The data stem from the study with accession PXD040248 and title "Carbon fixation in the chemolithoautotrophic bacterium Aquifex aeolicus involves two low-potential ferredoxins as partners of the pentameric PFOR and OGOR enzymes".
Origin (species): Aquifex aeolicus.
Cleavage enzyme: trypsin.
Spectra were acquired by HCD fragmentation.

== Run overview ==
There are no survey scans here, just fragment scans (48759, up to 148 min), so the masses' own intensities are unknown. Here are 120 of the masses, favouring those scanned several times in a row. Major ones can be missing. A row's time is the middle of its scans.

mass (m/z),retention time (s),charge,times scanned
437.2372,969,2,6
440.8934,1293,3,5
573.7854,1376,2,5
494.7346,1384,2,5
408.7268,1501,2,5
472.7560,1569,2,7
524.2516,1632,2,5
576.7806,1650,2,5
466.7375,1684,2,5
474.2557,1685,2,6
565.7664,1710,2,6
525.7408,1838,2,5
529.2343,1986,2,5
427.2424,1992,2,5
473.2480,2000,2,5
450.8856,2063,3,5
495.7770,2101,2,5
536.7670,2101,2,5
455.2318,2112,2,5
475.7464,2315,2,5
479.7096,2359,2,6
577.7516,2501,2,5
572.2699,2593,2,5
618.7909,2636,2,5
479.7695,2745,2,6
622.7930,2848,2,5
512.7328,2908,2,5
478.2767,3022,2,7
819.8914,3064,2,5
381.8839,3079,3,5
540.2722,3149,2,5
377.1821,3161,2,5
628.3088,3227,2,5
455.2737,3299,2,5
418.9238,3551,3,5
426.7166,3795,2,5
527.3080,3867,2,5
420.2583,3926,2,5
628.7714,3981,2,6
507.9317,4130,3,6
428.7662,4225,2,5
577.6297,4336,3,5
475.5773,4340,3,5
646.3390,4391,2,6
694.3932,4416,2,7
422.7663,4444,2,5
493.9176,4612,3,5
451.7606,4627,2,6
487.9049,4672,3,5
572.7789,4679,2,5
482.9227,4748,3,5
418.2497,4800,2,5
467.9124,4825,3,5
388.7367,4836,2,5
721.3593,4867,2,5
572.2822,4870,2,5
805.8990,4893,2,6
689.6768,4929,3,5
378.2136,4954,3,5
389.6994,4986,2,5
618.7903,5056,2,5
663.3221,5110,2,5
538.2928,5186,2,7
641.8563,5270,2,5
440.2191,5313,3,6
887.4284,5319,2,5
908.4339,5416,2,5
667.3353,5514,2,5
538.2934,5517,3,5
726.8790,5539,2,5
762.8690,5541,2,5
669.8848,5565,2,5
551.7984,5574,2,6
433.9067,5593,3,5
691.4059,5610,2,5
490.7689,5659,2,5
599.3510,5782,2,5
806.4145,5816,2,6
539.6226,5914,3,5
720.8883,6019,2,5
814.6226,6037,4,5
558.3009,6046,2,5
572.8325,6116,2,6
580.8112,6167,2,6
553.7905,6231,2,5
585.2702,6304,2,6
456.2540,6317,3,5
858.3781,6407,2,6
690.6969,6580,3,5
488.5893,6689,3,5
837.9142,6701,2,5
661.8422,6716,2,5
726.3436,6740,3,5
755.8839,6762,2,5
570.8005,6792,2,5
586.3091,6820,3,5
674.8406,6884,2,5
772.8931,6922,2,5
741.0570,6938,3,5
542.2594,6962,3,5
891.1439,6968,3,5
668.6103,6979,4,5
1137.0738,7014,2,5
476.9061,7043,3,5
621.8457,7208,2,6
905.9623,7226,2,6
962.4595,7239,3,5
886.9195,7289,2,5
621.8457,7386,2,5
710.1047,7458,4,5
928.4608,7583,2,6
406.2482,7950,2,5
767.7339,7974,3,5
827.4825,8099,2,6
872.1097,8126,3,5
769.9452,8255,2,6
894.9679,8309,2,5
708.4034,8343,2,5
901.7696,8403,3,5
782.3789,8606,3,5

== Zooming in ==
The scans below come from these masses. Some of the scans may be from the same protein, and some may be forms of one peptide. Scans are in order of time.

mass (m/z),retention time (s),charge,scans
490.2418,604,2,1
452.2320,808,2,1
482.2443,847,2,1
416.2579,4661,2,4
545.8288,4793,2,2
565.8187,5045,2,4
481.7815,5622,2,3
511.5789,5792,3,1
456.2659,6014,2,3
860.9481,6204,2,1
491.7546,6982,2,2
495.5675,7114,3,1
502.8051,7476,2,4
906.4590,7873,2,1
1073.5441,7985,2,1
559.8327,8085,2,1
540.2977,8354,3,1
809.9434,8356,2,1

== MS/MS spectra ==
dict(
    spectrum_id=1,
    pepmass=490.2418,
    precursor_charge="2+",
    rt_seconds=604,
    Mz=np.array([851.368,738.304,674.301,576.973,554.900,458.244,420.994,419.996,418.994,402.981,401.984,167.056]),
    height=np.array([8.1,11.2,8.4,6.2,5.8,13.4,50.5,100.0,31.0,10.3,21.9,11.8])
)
Putative peptide: KLEEAM[Oxidation]DK - probable, 90%
From: Reverse gyrase 2 (rgy2, O67226)
Assigned peaks: precursor-CH4SO++ at 458.244, y6 at 738.304, y6-CH4SO at 674.301, y7 at 851.368

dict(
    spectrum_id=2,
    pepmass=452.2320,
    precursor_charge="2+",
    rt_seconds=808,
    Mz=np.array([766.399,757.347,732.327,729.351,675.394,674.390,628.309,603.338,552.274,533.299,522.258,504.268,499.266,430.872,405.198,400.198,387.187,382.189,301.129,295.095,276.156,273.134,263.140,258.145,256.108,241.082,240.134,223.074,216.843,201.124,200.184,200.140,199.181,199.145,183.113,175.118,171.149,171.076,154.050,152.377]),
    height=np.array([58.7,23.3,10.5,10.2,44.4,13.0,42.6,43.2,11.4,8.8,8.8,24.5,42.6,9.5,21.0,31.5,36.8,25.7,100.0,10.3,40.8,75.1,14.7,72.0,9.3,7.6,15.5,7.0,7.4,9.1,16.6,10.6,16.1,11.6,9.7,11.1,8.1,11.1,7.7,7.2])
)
Putative peptide: HYVVEEK - secure, 99%
From: Reverse gyrase 2 (rgy2, O67226)
Assigned peaks: b2 at 301.129, a2 at 273.134, y2-H2O at 258.145, y6 at 766.399, y5 at 603.338, b4 at 499.266, b5 at 628.309, y2 at 276.156, y3-H2O at 387.187, b3 at 400.198, b3-H2O at 382.189, y4 at 504.268, b6 at 757.347, y3 at 405.198, int. YV at 263.140, int. VV at 199.145, int. VV-CO at 171.149

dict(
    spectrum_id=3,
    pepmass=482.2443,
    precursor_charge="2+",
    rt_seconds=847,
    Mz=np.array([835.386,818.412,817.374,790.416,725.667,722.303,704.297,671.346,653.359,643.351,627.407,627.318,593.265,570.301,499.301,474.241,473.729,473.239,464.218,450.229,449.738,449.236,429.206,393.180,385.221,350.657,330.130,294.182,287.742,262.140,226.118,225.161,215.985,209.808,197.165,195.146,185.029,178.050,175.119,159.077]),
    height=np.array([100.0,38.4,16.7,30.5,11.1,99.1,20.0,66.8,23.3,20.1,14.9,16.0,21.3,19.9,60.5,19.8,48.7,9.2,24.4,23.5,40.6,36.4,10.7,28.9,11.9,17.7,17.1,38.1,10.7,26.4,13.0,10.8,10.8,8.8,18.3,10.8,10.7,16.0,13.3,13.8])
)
Putative peptide: KLEEAMDK - secure, 99%
From: Reverse gyrase 2 (rgy2, O67226)
Assigned peaks: y7 at 835.386, y6 at 722.303, precursor-NH3++ at 473.729, y3 at 393.180, y2 at 262.140, y4 at 464.218, y5 at 593.265, y6-H2O at 704.297, int. EEA at 330.130, b7 at 817.374, b2-NH3 at 225.161, precursor-H2O++ at 473.239
Another precursor seems to contribute: RVENATFK (2+, m/z 482.76): y2 at 294.182, b3 at 385.221, b5 at 570.301, b6 at 671.346, b7 at 818.412

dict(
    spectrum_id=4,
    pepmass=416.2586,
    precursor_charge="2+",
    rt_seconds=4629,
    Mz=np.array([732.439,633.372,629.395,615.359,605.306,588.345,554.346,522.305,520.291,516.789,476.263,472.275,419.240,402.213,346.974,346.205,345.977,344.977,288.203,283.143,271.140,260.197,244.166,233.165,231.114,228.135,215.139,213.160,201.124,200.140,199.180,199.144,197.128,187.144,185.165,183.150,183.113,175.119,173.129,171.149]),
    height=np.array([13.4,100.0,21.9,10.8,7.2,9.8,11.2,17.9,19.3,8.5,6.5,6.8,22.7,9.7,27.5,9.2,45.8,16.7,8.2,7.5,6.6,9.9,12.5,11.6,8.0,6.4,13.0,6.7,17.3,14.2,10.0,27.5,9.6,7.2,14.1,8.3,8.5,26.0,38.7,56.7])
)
Putative peptide: VVLTPFR - secure, 99%
From: Uncharacterized protein aq_2085 (aq_2085, O67858)
Assigned peaks: y5 at 633.372, a2 at 171.149, b2 at 199.144, y1 at 175.119, y3 at 419.240, y4 at 520.291, int. VL-CO at 185.165, y6 at 732.439, int. LT at 215.139, y5-H2O at 615.359, y3-NH3 at 402.213, int. LT-H2O at 197.128, int. LT-CO at 187.144, int. VL at 213.160

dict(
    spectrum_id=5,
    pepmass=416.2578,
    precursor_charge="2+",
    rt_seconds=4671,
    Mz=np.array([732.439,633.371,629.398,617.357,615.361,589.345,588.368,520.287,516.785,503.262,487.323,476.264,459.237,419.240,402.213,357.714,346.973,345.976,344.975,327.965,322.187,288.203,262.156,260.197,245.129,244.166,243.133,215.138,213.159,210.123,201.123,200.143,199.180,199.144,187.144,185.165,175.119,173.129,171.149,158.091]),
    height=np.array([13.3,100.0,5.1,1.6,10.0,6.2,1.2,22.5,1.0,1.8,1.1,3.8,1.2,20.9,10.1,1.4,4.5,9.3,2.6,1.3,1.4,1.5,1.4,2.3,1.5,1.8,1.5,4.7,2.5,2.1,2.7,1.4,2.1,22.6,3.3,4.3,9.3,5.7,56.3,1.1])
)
Same precursor as scan 4. Shared peaks include that scan's b2, y1, y3, y4, y5 and y6.
Putative peptide: VVLTPFR - secure, 99%
From: Uncharacterized protein aq_2085 (aq_2085, O67858)
Assigned peaks: y5 at 633.371, a2 at 171.149, b2 at 199.144, y4 at 520.287, y3 at 419.240, y6 at 732.439, y3-NH3 at 402.213, y5-H2O at 615.361, y1 at 175.119, int. LT at 215.138, int. VL-CO at 185.165, int. LT-CO at 187.144, int. VL at 213.159, y4-NH3 at 503.262, int. PF at 245.129, y2 at 322.187, y1-NH3 at 158.091

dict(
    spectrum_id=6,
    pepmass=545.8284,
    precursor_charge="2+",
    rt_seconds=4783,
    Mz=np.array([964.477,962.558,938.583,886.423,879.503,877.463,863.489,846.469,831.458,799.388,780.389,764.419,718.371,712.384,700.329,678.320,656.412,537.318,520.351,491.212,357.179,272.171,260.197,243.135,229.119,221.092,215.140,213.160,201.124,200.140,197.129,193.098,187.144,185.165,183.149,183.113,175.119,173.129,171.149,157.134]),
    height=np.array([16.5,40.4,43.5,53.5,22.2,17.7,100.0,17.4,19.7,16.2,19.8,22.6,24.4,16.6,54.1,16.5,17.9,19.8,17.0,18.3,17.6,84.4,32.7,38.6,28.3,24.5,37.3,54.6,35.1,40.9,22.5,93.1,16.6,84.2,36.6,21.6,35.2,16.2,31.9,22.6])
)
Putative peptide: KVVEDFILK - secure, 99%
From: Uncharacterized protein aq_2085 (aq_2085, O67858)
Assigned peaks: y7 at 863.489, y8 at 962.558, y2 at 260.197, b6 at 718.371, y6 at 764.419, precursor-NH3++ at 537.318, b7 at 831.458, int. VEDF at 491.212, y7-NH3 at 846.469, y4 at 520.351

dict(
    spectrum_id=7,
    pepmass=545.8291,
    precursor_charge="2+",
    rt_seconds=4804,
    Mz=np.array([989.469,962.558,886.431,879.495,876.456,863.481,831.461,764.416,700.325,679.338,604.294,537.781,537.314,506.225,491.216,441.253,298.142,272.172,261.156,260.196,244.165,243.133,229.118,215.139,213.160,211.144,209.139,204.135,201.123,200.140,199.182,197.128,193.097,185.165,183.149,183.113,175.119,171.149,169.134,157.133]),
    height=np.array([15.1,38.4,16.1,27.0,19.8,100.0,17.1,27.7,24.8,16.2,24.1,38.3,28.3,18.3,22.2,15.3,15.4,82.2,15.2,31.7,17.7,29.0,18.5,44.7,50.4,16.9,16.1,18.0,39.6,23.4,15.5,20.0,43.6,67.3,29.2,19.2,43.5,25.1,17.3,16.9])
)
Same precursor as scan 6 and at about the same time. The peaks in common include scan 6's b7, y2, y6, y7 and y8.
Putative peptide: KVVEDFILK - secure, 98%
From: Uncharacterized protein aq_2085 (aq_2085, O67858)
Assigned peaks: y7 at 863.481, y8 at 962.558, y2 at 260.196, precursor-NH3++ at 537.314, y6 at 764.416, int. VEDF at 491.216, b7 at 831.461, b2-NH3 at 211.144

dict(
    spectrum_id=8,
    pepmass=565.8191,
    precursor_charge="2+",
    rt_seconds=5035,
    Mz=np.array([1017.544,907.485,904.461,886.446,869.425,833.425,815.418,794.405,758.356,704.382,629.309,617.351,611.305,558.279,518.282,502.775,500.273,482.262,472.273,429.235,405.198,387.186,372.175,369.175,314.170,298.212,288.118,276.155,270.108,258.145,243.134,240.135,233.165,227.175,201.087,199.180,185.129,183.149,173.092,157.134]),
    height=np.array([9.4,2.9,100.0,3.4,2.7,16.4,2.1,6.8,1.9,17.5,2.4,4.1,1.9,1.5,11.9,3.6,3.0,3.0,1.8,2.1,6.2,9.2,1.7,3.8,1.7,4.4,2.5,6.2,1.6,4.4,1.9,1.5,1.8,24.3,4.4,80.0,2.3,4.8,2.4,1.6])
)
Putative peptide: LIAESVLEEK - secure, 99%
From: Uncharacterized protein aq_2085 (aq_2085, O67858)
Assigned peaks: y8 at 904.461, a2 at 199.180, b2 at 227.175, y6 at 704.382, y7 at 833.425, y4 at 518.282, y9 at 1017.544, y3-H2O at 387.186, y2 at 276.155, y3 at 405.198, int. AE at 201.087, y2-H2O at 258.145, b3 at 298.212, y5 at 617.351, y8-H2O at 886.446, y4-H2O at 500.273, int. AES at 288.118, int. AE-CO at 173.092, int. IA at 185.129, y7-H2O at 815.418, int. ESVL at 429.235, int. LE at 243.134, int. LEE at 372.175, int. IAE at 314.170, int. IA-CO at 157.134, int. AES-H2O at 270.108

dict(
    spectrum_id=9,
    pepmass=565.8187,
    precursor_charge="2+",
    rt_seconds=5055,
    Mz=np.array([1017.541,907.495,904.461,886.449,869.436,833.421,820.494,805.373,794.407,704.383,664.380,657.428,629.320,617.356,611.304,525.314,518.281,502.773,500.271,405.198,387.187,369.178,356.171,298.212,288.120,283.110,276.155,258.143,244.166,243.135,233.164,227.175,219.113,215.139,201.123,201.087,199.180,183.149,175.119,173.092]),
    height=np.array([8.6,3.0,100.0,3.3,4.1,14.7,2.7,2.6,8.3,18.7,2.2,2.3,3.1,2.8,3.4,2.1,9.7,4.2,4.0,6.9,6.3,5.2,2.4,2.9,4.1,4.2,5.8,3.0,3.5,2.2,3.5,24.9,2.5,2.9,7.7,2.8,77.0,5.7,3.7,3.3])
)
Same precursor as scan 8 and at about the same time. Shared peaks include scan 8's y2, y3, y4, y5, y6, y7, y8 and y9.
Putative peptide: LIAESVLEEK - secure, 99%
From: Uncharacterized protein aq_2085 (aq_2085, O67858)
Assigned peaks: y8 at 904.461, a2 at 199.180, b2 at 227.175, y6 at 704.383, y7 at 833.421, y4 at 518.281, y9 at 1017.541, y3 at 405.198, y3-H2O at 387.187, y2 at 276.155, int. AES at 288.120, y4-H2O at 500.271, y8-H2O at 886.449, int. AE-CO at 173.092, y2-H2O at 258.143, b3 at 298.212, int. LE-CO at 215.139, int. AE at 201.087, y5 at 617.356, int. LE at 243.135

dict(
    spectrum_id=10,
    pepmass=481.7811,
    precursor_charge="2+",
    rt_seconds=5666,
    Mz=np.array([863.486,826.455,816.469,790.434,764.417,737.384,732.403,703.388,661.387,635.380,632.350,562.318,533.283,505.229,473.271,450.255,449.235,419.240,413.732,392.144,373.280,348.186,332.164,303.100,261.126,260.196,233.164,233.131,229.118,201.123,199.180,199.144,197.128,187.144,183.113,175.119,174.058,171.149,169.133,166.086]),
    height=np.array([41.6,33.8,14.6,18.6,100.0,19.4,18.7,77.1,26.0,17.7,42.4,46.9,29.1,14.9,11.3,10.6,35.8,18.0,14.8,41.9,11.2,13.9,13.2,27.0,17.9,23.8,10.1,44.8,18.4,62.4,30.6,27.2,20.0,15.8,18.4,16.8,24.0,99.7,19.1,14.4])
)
Against scan 6, this peptide measures about 128.09 Da lighter. Shared peaks include scan 6's y2, y6 and y7.
Putative peptide: VVEDFILK - secure, 99%
From: Uncharacterized protein aq_2085 (aq_2085, O67858)
Assigned peaks: y6 at 764.417, a2 at 171.149, int. EDF at 392.144, y7 at 863.486, b2 at 199.144, y2 at 260.196, y5 at 635.380, int. EDFI at 505.229, precursor-NH3++ at 473.271, y3 at 373.280

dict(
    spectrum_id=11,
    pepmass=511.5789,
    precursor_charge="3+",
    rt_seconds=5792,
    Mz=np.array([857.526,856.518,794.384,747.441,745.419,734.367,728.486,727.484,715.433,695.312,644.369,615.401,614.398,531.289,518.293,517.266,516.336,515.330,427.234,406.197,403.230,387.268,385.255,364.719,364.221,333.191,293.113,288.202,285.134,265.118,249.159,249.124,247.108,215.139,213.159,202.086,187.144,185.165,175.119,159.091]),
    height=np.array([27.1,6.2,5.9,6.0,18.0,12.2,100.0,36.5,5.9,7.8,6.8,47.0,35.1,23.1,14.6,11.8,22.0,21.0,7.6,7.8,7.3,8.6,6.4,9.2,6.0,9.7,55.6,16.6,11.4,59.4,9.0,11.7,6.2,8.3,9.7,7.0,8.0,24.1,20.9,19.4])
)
Putative peptide: HFPEWTSEELTR isolated at M+1 - uncertain, 60%; other - uncertain, 40%
From: Reverse gyrase 2 (rgy2, O67226), if the peptide is right
Assigned peaks: y1 at 175.119, imm. W at 159.091, y4 at 518.293, y6 at 734.367, b2 at 285.134

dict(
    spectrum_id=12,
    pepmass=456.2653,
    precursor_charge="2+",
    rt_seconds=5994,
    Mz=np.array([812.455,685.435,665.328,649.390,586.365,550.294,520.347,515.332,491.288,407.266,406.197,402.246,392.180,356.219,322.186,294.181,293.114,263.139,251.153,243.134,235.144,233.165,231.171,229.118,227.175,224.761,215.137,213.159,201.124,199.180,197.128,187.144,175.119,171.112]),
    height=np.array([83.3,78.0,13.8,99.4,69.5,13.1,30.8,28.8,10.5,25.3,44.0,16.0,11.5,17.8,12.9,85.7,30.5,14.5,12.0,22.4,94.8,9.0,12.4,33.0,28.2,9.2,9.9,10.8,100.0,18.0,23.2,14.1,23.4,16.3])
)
Putative peptide: VYELIFK - secure, 99%
From: Reverse gyrase 2 (rgy2, O67226)
Assigned peaks: y5 at 649.390, a2 at 235.144, y2 at 294.181, y6 at 812.455, int. YEL at 406.197, y4 at 520.347, y3 at 407.266, int. ELI at 356.219, b2 at 263.139, b3 at 392.180

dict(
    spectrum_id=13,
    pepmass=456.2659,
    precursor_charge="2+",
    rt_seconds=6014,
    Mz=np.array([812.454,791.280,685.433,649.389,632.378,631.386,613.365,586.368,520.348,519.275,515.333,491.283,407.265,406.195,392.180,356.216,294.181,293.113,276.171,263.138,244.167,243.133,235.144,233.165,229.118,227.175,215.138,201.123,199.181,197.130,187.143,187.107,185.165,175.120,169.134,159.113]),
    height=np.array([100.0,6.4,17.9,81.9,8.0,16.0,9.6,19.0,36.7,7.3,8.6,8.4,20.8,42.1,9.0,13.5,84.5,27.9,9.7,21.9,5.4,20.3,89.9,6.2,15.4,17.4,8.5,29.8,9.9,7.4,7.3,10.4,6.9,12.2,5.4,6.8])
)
The same precursor as scan 12 and at about the same time. Shared peaks include that scan's b2, b3, y2, y3, y4, y5 and y6.
Putative peptide: VYELIFK - secure, 99%
From: Reverse gyrase 2 (rgy2, O67226)
Assigned peaks: y6 at 812.454, a2 at 235.144, y2 at 294.181, y5 at 649.389, int. YEL at 406.195, y4 at 520.348, int. YE at 293.113, b2 at 263.138, y3 at 407.265, int. EL at 243.133, int. LI at 227.175, y5-H2O at 631.386, int. ELI at 356.216, int. LI-CO at 199.181, y2-H2O at 276.171, b3 at 392.180, int. EL-CO at 215.138

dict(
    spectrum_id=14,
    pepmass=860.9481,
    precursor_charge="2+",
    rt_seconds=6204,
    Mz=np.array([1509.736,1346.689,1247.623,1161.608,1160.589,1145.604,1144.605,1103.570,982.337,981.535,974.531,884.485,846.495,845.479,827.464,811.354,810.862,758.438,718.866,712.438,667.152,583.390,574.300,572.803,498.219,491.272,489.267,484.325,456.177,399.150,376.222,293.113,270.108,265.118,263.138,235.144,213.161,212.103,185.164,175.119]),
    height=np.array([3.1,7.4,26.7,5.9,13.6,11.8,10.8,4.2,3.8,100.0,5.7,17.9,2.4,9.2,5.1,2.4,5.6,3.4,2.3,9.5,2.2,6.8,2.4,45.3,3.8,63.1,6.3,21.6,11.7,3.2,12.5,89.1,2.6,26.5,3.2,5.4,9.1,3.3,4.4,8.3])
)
Putative peptide: none found

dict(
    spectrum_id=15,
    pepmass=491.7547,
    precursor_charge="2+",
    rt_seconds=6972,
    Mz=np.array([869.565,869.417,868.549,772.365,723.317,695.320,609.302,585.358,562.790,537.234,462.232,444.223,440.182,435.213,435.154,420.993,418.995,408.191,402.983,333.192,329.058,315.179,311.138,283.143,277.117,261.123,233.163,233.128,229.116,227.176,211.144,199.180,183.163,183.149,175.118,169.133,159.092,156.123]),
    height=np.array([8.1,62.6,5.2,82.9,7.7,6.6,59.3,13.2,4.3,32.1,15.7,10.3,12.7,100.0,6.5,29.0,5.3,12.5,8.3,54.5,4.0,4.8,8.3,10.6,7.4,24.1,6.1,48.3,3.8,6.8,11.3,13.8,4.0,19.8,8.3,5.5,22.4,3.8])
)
Putative peptide: LPYFEWK - secure, 99%
From: Reverse gyrase 2 (rgy2, O67226)
Assigned peaks: y6++ at 435.213, y5 at 772.365, y6 at 869.417, y4 at 609.302, y2 at 333.192, int. PY-CO at 233.128, int. PYFE at 537.234, int. PY at 261.123, imm. W at 159.092, a2 at 183.149, y3 at 462.232, int. YFE at 440.182, int. PYF at 408.191, b2 at 211.144, int. YF-CO at 283.143, y3-H2O at 444.223, int. YF at 311.138, int. PYFEW at 723.317, int. FE at 277.117, y2-H2O at 315.179

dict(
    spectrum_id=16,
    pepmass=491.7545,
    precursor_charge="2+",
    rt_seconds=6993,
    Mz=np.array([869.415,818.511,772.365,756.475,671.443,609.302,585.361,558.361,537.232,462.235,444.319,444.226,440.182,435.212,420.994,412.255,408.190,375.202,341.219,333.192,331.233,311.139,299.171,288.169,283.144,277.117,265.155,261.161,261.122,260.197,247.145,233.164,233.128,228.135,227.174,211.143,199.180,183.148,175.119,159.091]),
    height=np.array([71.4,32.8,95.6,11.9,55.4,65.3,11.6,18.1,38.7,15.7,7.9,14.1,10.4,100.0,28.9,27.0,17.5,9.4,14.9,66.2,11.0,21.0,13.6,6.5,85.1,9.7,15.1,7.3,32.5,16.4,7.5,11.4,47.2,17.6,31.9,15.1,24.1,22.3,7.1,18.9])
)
Same precursor as scan 15 and at about the same time. Shared peaks include scan 15's b2, y2, y3, y4, y5, y6 and y6++.
Putative peptide: LPYFEWK - secure, 99%
From: Reverse gyrase 2 (rgy2, O67226)
Assigned peaks: y6++ at 435.212, y5 at 772.365, y6 at 869.415, y2 at 333.192, y4 at 609.302, int. PY-CO at 233.128, int. PYFE at 537.232, int. PY at 261.122, a2 at 183.148, imm. W at 159.091, int. PYF at 408.190, y3 at 462.235, b2 at 211.143, y3-H2O at 444.226, int. YFE at 440.182, int. FE at 277.117
Another precursor seems to contribute: YFINLAIK (2+, m/z 491.29): y2 at 260.197, b2 at 311.139, y3 at 331.233, y4 at 444.319, y5 at 558.361, y6 at 671.443, y7 at 818.511

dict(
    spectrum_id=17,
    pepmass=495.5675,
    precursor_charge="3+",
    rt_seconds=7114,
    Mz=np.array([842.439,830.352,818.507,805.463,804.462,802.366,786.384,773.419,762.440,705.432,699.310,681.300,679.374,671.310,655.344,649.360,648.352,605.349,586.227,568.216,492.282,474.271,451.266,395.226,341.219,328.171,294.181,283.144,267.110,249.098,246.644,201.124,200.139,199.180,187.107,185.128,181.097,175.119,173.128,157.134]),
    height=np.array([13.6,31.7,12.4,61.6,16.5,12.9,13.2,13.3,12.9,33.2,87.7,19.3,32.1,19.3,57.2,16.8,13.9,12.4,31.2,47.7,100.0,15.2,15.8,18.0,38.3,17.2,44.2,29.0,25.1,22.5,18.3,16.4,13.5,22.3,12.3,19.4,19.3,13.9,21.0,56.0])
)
Putative peptide: EHGFDLMYPTFK - secure, 99%
From: Reverse gyrase 2 (rgy2, O67226)
Assigned peaks: y4 at 492.282, b6 at 699.310, y5 at 655.344, b5-H2O at 568.216, y2 at 294.181, b7 at 830.352, b5 at 586.227, b2 at 267.110, b2-H2O at 249.098, a6 at 671.310, b6-H2O at 681.300, y4++ at 246.644, y3 at 395.226, y4-H2O at 474.271, y6 at 786.384

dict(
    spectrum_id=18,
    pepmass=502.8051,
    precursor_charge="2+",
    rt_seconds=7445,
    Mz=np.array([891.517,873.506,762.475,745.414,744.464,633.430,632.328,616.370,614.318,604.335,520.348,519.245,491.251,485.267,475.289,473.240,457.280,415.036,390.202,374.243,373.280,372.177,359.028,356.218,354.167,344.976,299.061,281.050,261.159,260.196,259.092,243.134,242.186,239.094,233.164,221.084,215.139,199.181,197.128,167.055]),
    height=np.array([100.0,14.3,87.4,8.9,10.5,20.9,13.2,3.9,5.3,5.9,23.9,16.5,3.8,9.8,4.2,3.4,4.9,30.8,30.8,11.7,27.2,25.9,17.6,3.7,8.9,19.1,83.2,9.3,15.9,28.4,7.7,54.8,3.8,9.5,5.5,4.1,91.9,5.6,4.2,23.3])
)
Putative peptide: IEELFLLK - secure, 99%
From: Uncharacterized protein aq_2085 (aq_2085, O67858)
Assigned peaks: y7 at 891.517, a2 at 215.139, y6 at 762.475, b2 at 243.134, int. ELF at 390.202, y2 at 260.196, y3 at 373.280, b3 at 372.177, y4 at 520.348, y5 at 633.430, int. EELF at 519.245, int. LF at 261.159, y7-H2O at 873.506, b5 at 632.328, int. LFL at 374.243, y6-H2O at 744.464, b6 at 745.414, b3-H2O at 354.167, int. EE at 259.092, a5 at 604.335, int. LF-CO at 233.164, b5-H2O at 614.318, y2-H2O at 242.186

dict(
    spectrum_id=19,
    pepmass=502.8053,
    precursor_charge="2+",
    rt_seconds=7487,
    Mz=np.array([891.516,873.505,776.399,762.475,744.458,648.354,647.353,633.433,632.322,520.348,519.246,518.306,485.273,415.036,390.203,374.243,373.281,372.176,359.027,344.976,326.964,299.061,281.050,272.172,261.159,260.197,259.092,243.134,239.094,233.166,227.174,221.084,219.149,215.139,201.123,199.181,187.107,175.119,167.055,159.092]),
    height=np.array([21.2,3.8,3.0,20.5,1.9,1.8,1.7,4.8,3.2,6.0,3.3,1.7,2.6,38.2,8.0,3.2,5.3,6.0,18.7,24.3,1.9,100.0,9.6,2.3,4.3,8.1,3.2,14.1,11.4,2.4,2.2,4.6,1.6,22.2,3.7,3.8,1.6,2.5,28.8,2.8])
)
The same precursor as scan 18. The peaks in common include that scan's b3, b5, y2, y3, y4, y5, y6 and y7.
Putative peptide: IEELFLLK - secure, 99%
From: Uncharacterized protein aq_2085 (aq_2085, O67858)
Assigned peaks: a2 at 215.139, y7 at 891.516, y6 at 762.475, b2 at 243.134, y2 at 260.197, int. ELF at 390.203, b3 at 372.176, y4 at 520.348, y3 at 373.281, y5 at 633.433, y7-H2O at 873.505, int. EELF at 519.246, b5 at 632.322, int. LFL at 374.243, y6-H2O at 744.458

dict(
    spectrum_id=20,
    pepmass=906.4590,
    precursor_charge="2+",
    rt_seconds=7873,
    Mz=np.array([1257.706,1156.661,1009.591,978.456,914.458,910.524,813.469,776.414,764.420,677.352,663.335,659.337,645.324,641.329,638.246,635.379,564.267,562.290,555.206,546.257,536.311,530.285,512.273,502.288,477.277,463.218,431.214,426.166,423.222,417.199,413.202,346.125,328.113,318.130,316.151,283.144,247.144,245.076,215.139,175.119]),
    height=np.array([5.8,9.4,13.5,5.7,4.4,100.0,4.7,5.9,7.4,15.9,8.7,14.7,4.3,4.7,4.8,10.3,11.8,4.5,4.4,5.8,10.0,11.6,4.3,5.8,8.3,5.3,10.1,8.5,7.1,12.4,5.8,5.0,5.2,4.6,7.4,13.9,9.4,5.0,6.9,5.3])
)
Putative peptide: FYDETFVPPEVIVEK - probable, 90%
From: Uncharacterized protein (aq_1861, O67713)
Assigned peaks: y8 at 910.524, a2 at 283.144, y9 at 1009.591, int. PPEVIV at 635.379, int. PPEVI at 536.311, int. FV at 247.144, y10 at 1156.661, b3 at 426.166, int. VPPE at 423.222, y11 at 1257.706, int. DET-H2O at 328.113, int. DE at 245.076, int. DET at 346.125, b5-H2O at 638.246, y7 at 813.469, b4 at 555.206

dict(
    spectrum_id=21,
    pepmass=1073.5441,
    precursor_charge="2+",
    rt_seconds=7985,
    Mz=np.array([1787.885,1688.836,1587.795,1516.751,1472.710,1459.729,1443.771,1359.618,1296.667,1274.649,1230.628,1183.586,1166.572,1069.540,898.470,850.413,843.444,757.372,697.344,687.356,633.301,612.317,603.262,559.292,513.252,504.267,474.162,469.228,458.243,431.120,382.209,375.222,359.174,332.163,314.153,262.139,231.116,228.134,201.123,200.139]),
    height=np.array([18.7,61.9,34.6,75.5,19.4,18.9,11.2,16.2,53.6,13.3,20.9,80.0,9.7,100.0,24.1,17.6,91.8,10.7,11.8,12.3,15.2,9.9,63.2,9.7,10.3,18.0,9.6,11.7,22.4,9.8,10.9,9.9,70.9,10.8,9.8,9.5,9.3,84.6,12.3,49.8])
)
Putative peptide: NIMVTAGYINPEPLEEIDK - secure, 99%
From: Uncharacterized protein (aq_1861, O67713)
Assigned peaks: y9 at 1069.540, y7 at 843.444, b2 at 228.134, y10 at 1183.586, y13 at 1516.751, b3 at 359.174, y15 at 1688.836, y11 at 1296.667, a2 at 200.139, y14 at 1587.795, b4 at 458.243, y12 at 1459.729, y4 at 504.267, b8 at 850.413, b7 at 687.356, int. VT at 201.123, int. PLEEID at 697.344, int. EPLE at 469.228, int. MVT at 332.163, b6-H2O at 612.317, y3 at 375.222, int. MVT-H2O at 314.153, b5 at 559.292, y2 at 262.139, int. MV at 231.116

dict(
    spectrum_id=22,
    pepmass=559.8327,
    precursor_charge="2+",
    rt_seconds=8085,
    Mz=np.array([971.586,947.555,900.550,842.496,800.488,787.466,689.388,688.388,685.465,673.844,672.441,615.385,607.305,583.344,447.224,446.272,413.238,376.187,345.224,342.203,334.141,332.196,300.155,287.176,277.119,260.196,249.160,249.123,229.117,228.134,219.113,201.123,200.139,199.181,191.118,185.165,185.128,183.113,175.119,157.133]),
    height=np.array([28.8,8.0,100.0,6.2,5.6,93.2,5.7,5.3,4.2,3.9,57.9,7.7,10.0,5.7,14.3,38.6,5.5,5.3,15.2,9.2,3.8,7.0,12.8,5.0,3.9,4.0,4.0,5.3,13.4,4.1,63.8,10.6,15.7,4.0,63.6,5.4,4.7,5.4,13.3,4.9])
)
Putative peptide: FALDLLTGIR - secure, 99%
From: Uncharacterized protein aq_2085 (aq_2085, O67858)
Assigned peaks: y8 at 900.550, y7 at 787.466, b2 at 219.113, a2 at 191.118, y6 at 672.441, y4 at 446.272, y9 at 971.586, y3 at 345.224, b4 at 447.224, int. LD at 229.117, y1 at 175.119, int. ALD at 300.155, int. LD-CO at 201.123, int. LDL at 342.203, b3 at 332.196, int. ALDL at 413.238, int. AL-CO at 157.133, int. AL at 185.128

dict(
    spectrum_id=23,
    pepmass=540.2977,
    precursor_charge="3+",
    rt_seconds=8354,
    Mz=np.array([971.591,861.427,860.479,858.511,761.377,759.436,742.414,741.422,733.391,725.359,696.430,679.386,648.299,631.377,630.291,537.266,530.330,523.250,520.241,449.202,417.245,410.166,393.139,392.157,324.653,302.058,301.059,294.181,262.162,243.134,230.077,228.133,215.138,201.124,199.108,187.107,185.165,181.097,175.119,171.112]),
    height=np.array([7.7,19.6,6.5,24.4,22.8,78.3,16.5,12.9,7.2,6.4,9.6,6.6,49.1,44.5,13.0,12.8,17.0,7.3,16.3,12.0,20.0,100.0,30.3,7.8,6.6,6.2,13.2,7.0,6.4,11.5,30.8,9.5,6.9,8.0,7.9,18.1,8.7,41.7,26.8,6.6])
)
Putative peptide: PSTYAQIVQTLLER - secure, 99%
From: Reverse gyrase 2 (rgy2, O67226)
Assigned peaks: y6 at 759.436, b6 at 648.299, y5 at 631.377, y1 at 175.119, y7 at 858.511, b7 at 761.377, y3 at 417.245, y4 at 530.330, y6-NH3 at 742.414, b5 at 520.241, b6-H2O at 630.291, y6-H2O at 741.422, b4 at 449.202, int. LE at 243.134, int. VQ at 228.133, y8 at 971.591, a7 at 733.391, int. TL at 215.138

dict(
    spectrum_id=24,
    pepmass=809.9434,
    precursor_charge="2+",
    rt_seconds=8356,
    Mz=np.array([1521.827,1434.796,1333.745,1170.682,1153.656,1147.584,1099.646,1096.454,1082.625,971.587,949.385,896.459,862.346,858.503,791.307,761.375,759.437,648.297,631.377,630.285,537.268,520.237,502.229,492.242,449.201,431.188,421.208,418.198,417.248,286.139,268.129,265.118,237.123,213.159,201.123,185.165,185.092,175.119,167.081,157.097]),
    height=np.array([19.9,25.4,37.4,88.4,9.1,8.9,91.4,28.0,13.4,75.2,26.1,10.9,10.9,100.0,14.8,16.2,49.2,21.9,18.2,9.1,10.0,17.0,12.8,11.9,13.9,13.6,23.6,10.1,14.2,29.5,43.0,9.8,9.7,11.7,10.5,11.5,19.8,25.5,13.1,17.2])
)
Same neutral mass as scan 23, in a different charge state and at about the same time. Recurring here: that scan's b6, b7, y1, y3, y5, y6, y7 and y8.
Putative peptide: PSTYAQIVQTLLER - secure, 99%
From: Reverse gyrase 2 (rgy2, O67226)
Assigned peaks: y7 at 858.503, y9 at 1099.646, y10 at 1170.682, y8 at 971.587, y6 at 759.437, b3-H2O at 268.129, y11 at 1333.745, b3 at 286.139, y1 at 175.119, y12 at 1434.796, a4 at 421.208, b6 at 648.297, y13 at 1521.827, b2 at 185.092, y5 at 631.377, a2 at 157.097, b5 at 520.237, b7 at 761.375, y3 at 417.248, b4 at 449.201, b4-H2O at 431.188, y9-NH3 at 1082.625, b2-H2O at 167.081, b5-H2O at 502.229, a5 at 492.242, int. IV at 213.159, int. IV-CO at 185.165, int. TY at 265.118, int. TY-CO at 237.123, b6-H2O at 630.285, y10-NH3 at 1153.656

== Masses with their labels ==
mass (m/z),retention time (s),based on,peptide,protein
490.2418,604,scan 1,KLEEAM[Oxidation]DK,rgy2
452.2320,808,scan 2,HYVVEEK,rgy2
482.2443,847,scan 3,KLEEAMDK,rgy2
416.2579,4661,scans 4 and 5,VVLTPFR,aq_2085
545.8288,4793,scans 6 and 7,KVVEDFILK,aq_2085
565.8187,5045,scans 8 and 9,LIAESVLEEK,aq_2085
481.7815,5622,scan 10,VVEDFILK,aq_2085
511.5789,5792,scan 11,HFPEWTSEELTR isolated at M+1 (uncertain),"rgy2, if the peptide is right"
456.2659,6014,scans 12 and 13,VYELIFK,rgy2
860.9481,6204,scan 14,unknown,-
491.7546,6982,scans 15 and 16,LPYFEWK,rgy2
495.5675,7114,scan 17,EHGFDLMYPTFK,rgy2
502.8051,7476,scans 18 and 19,IEELFLLK,aq_2085
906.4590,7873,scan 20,FYDETFVPPEVIVEK,Uncharacterized protein (O67713)
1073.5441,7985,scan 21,NIMVTAGYINPEPLEEIDK,Uncharacterized protein (O67713)
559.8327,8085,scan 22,FALDLLTGIR,aq_2085
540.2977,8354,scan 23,PSTYAQIVQTLLER,rgy2
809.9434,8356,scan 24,PSTYAQIVQTLLER,rgy2

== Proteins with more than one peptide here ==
- Scans 1, 2, 3, 12, 13, 15, 16, 17, 23 and 24: 6 peptides of Reverse gyrase 2 (rgy2, O67226). These scans cover residues 977-983, 1004-1010, 1019-1030, 1071-1091 and 1122-1129 of its 1159 residues. Scan 11 may belong here too.
- Scans 4, 5, 6, 7, 8, 9, 10, 18, 19 and 22: 6 peptides of Uncharacterized protein aq_2085 (aq_2085, O67858). These scans cover residues 23-32, 44-53, 56-72 and 141-147 of its 167 residues.
- Scans 20 and 21: 2 peptides of Uncharacterized protein (aq_1861, O67713). These scans cover residues 108-122 and 159-177 of its 342 residues.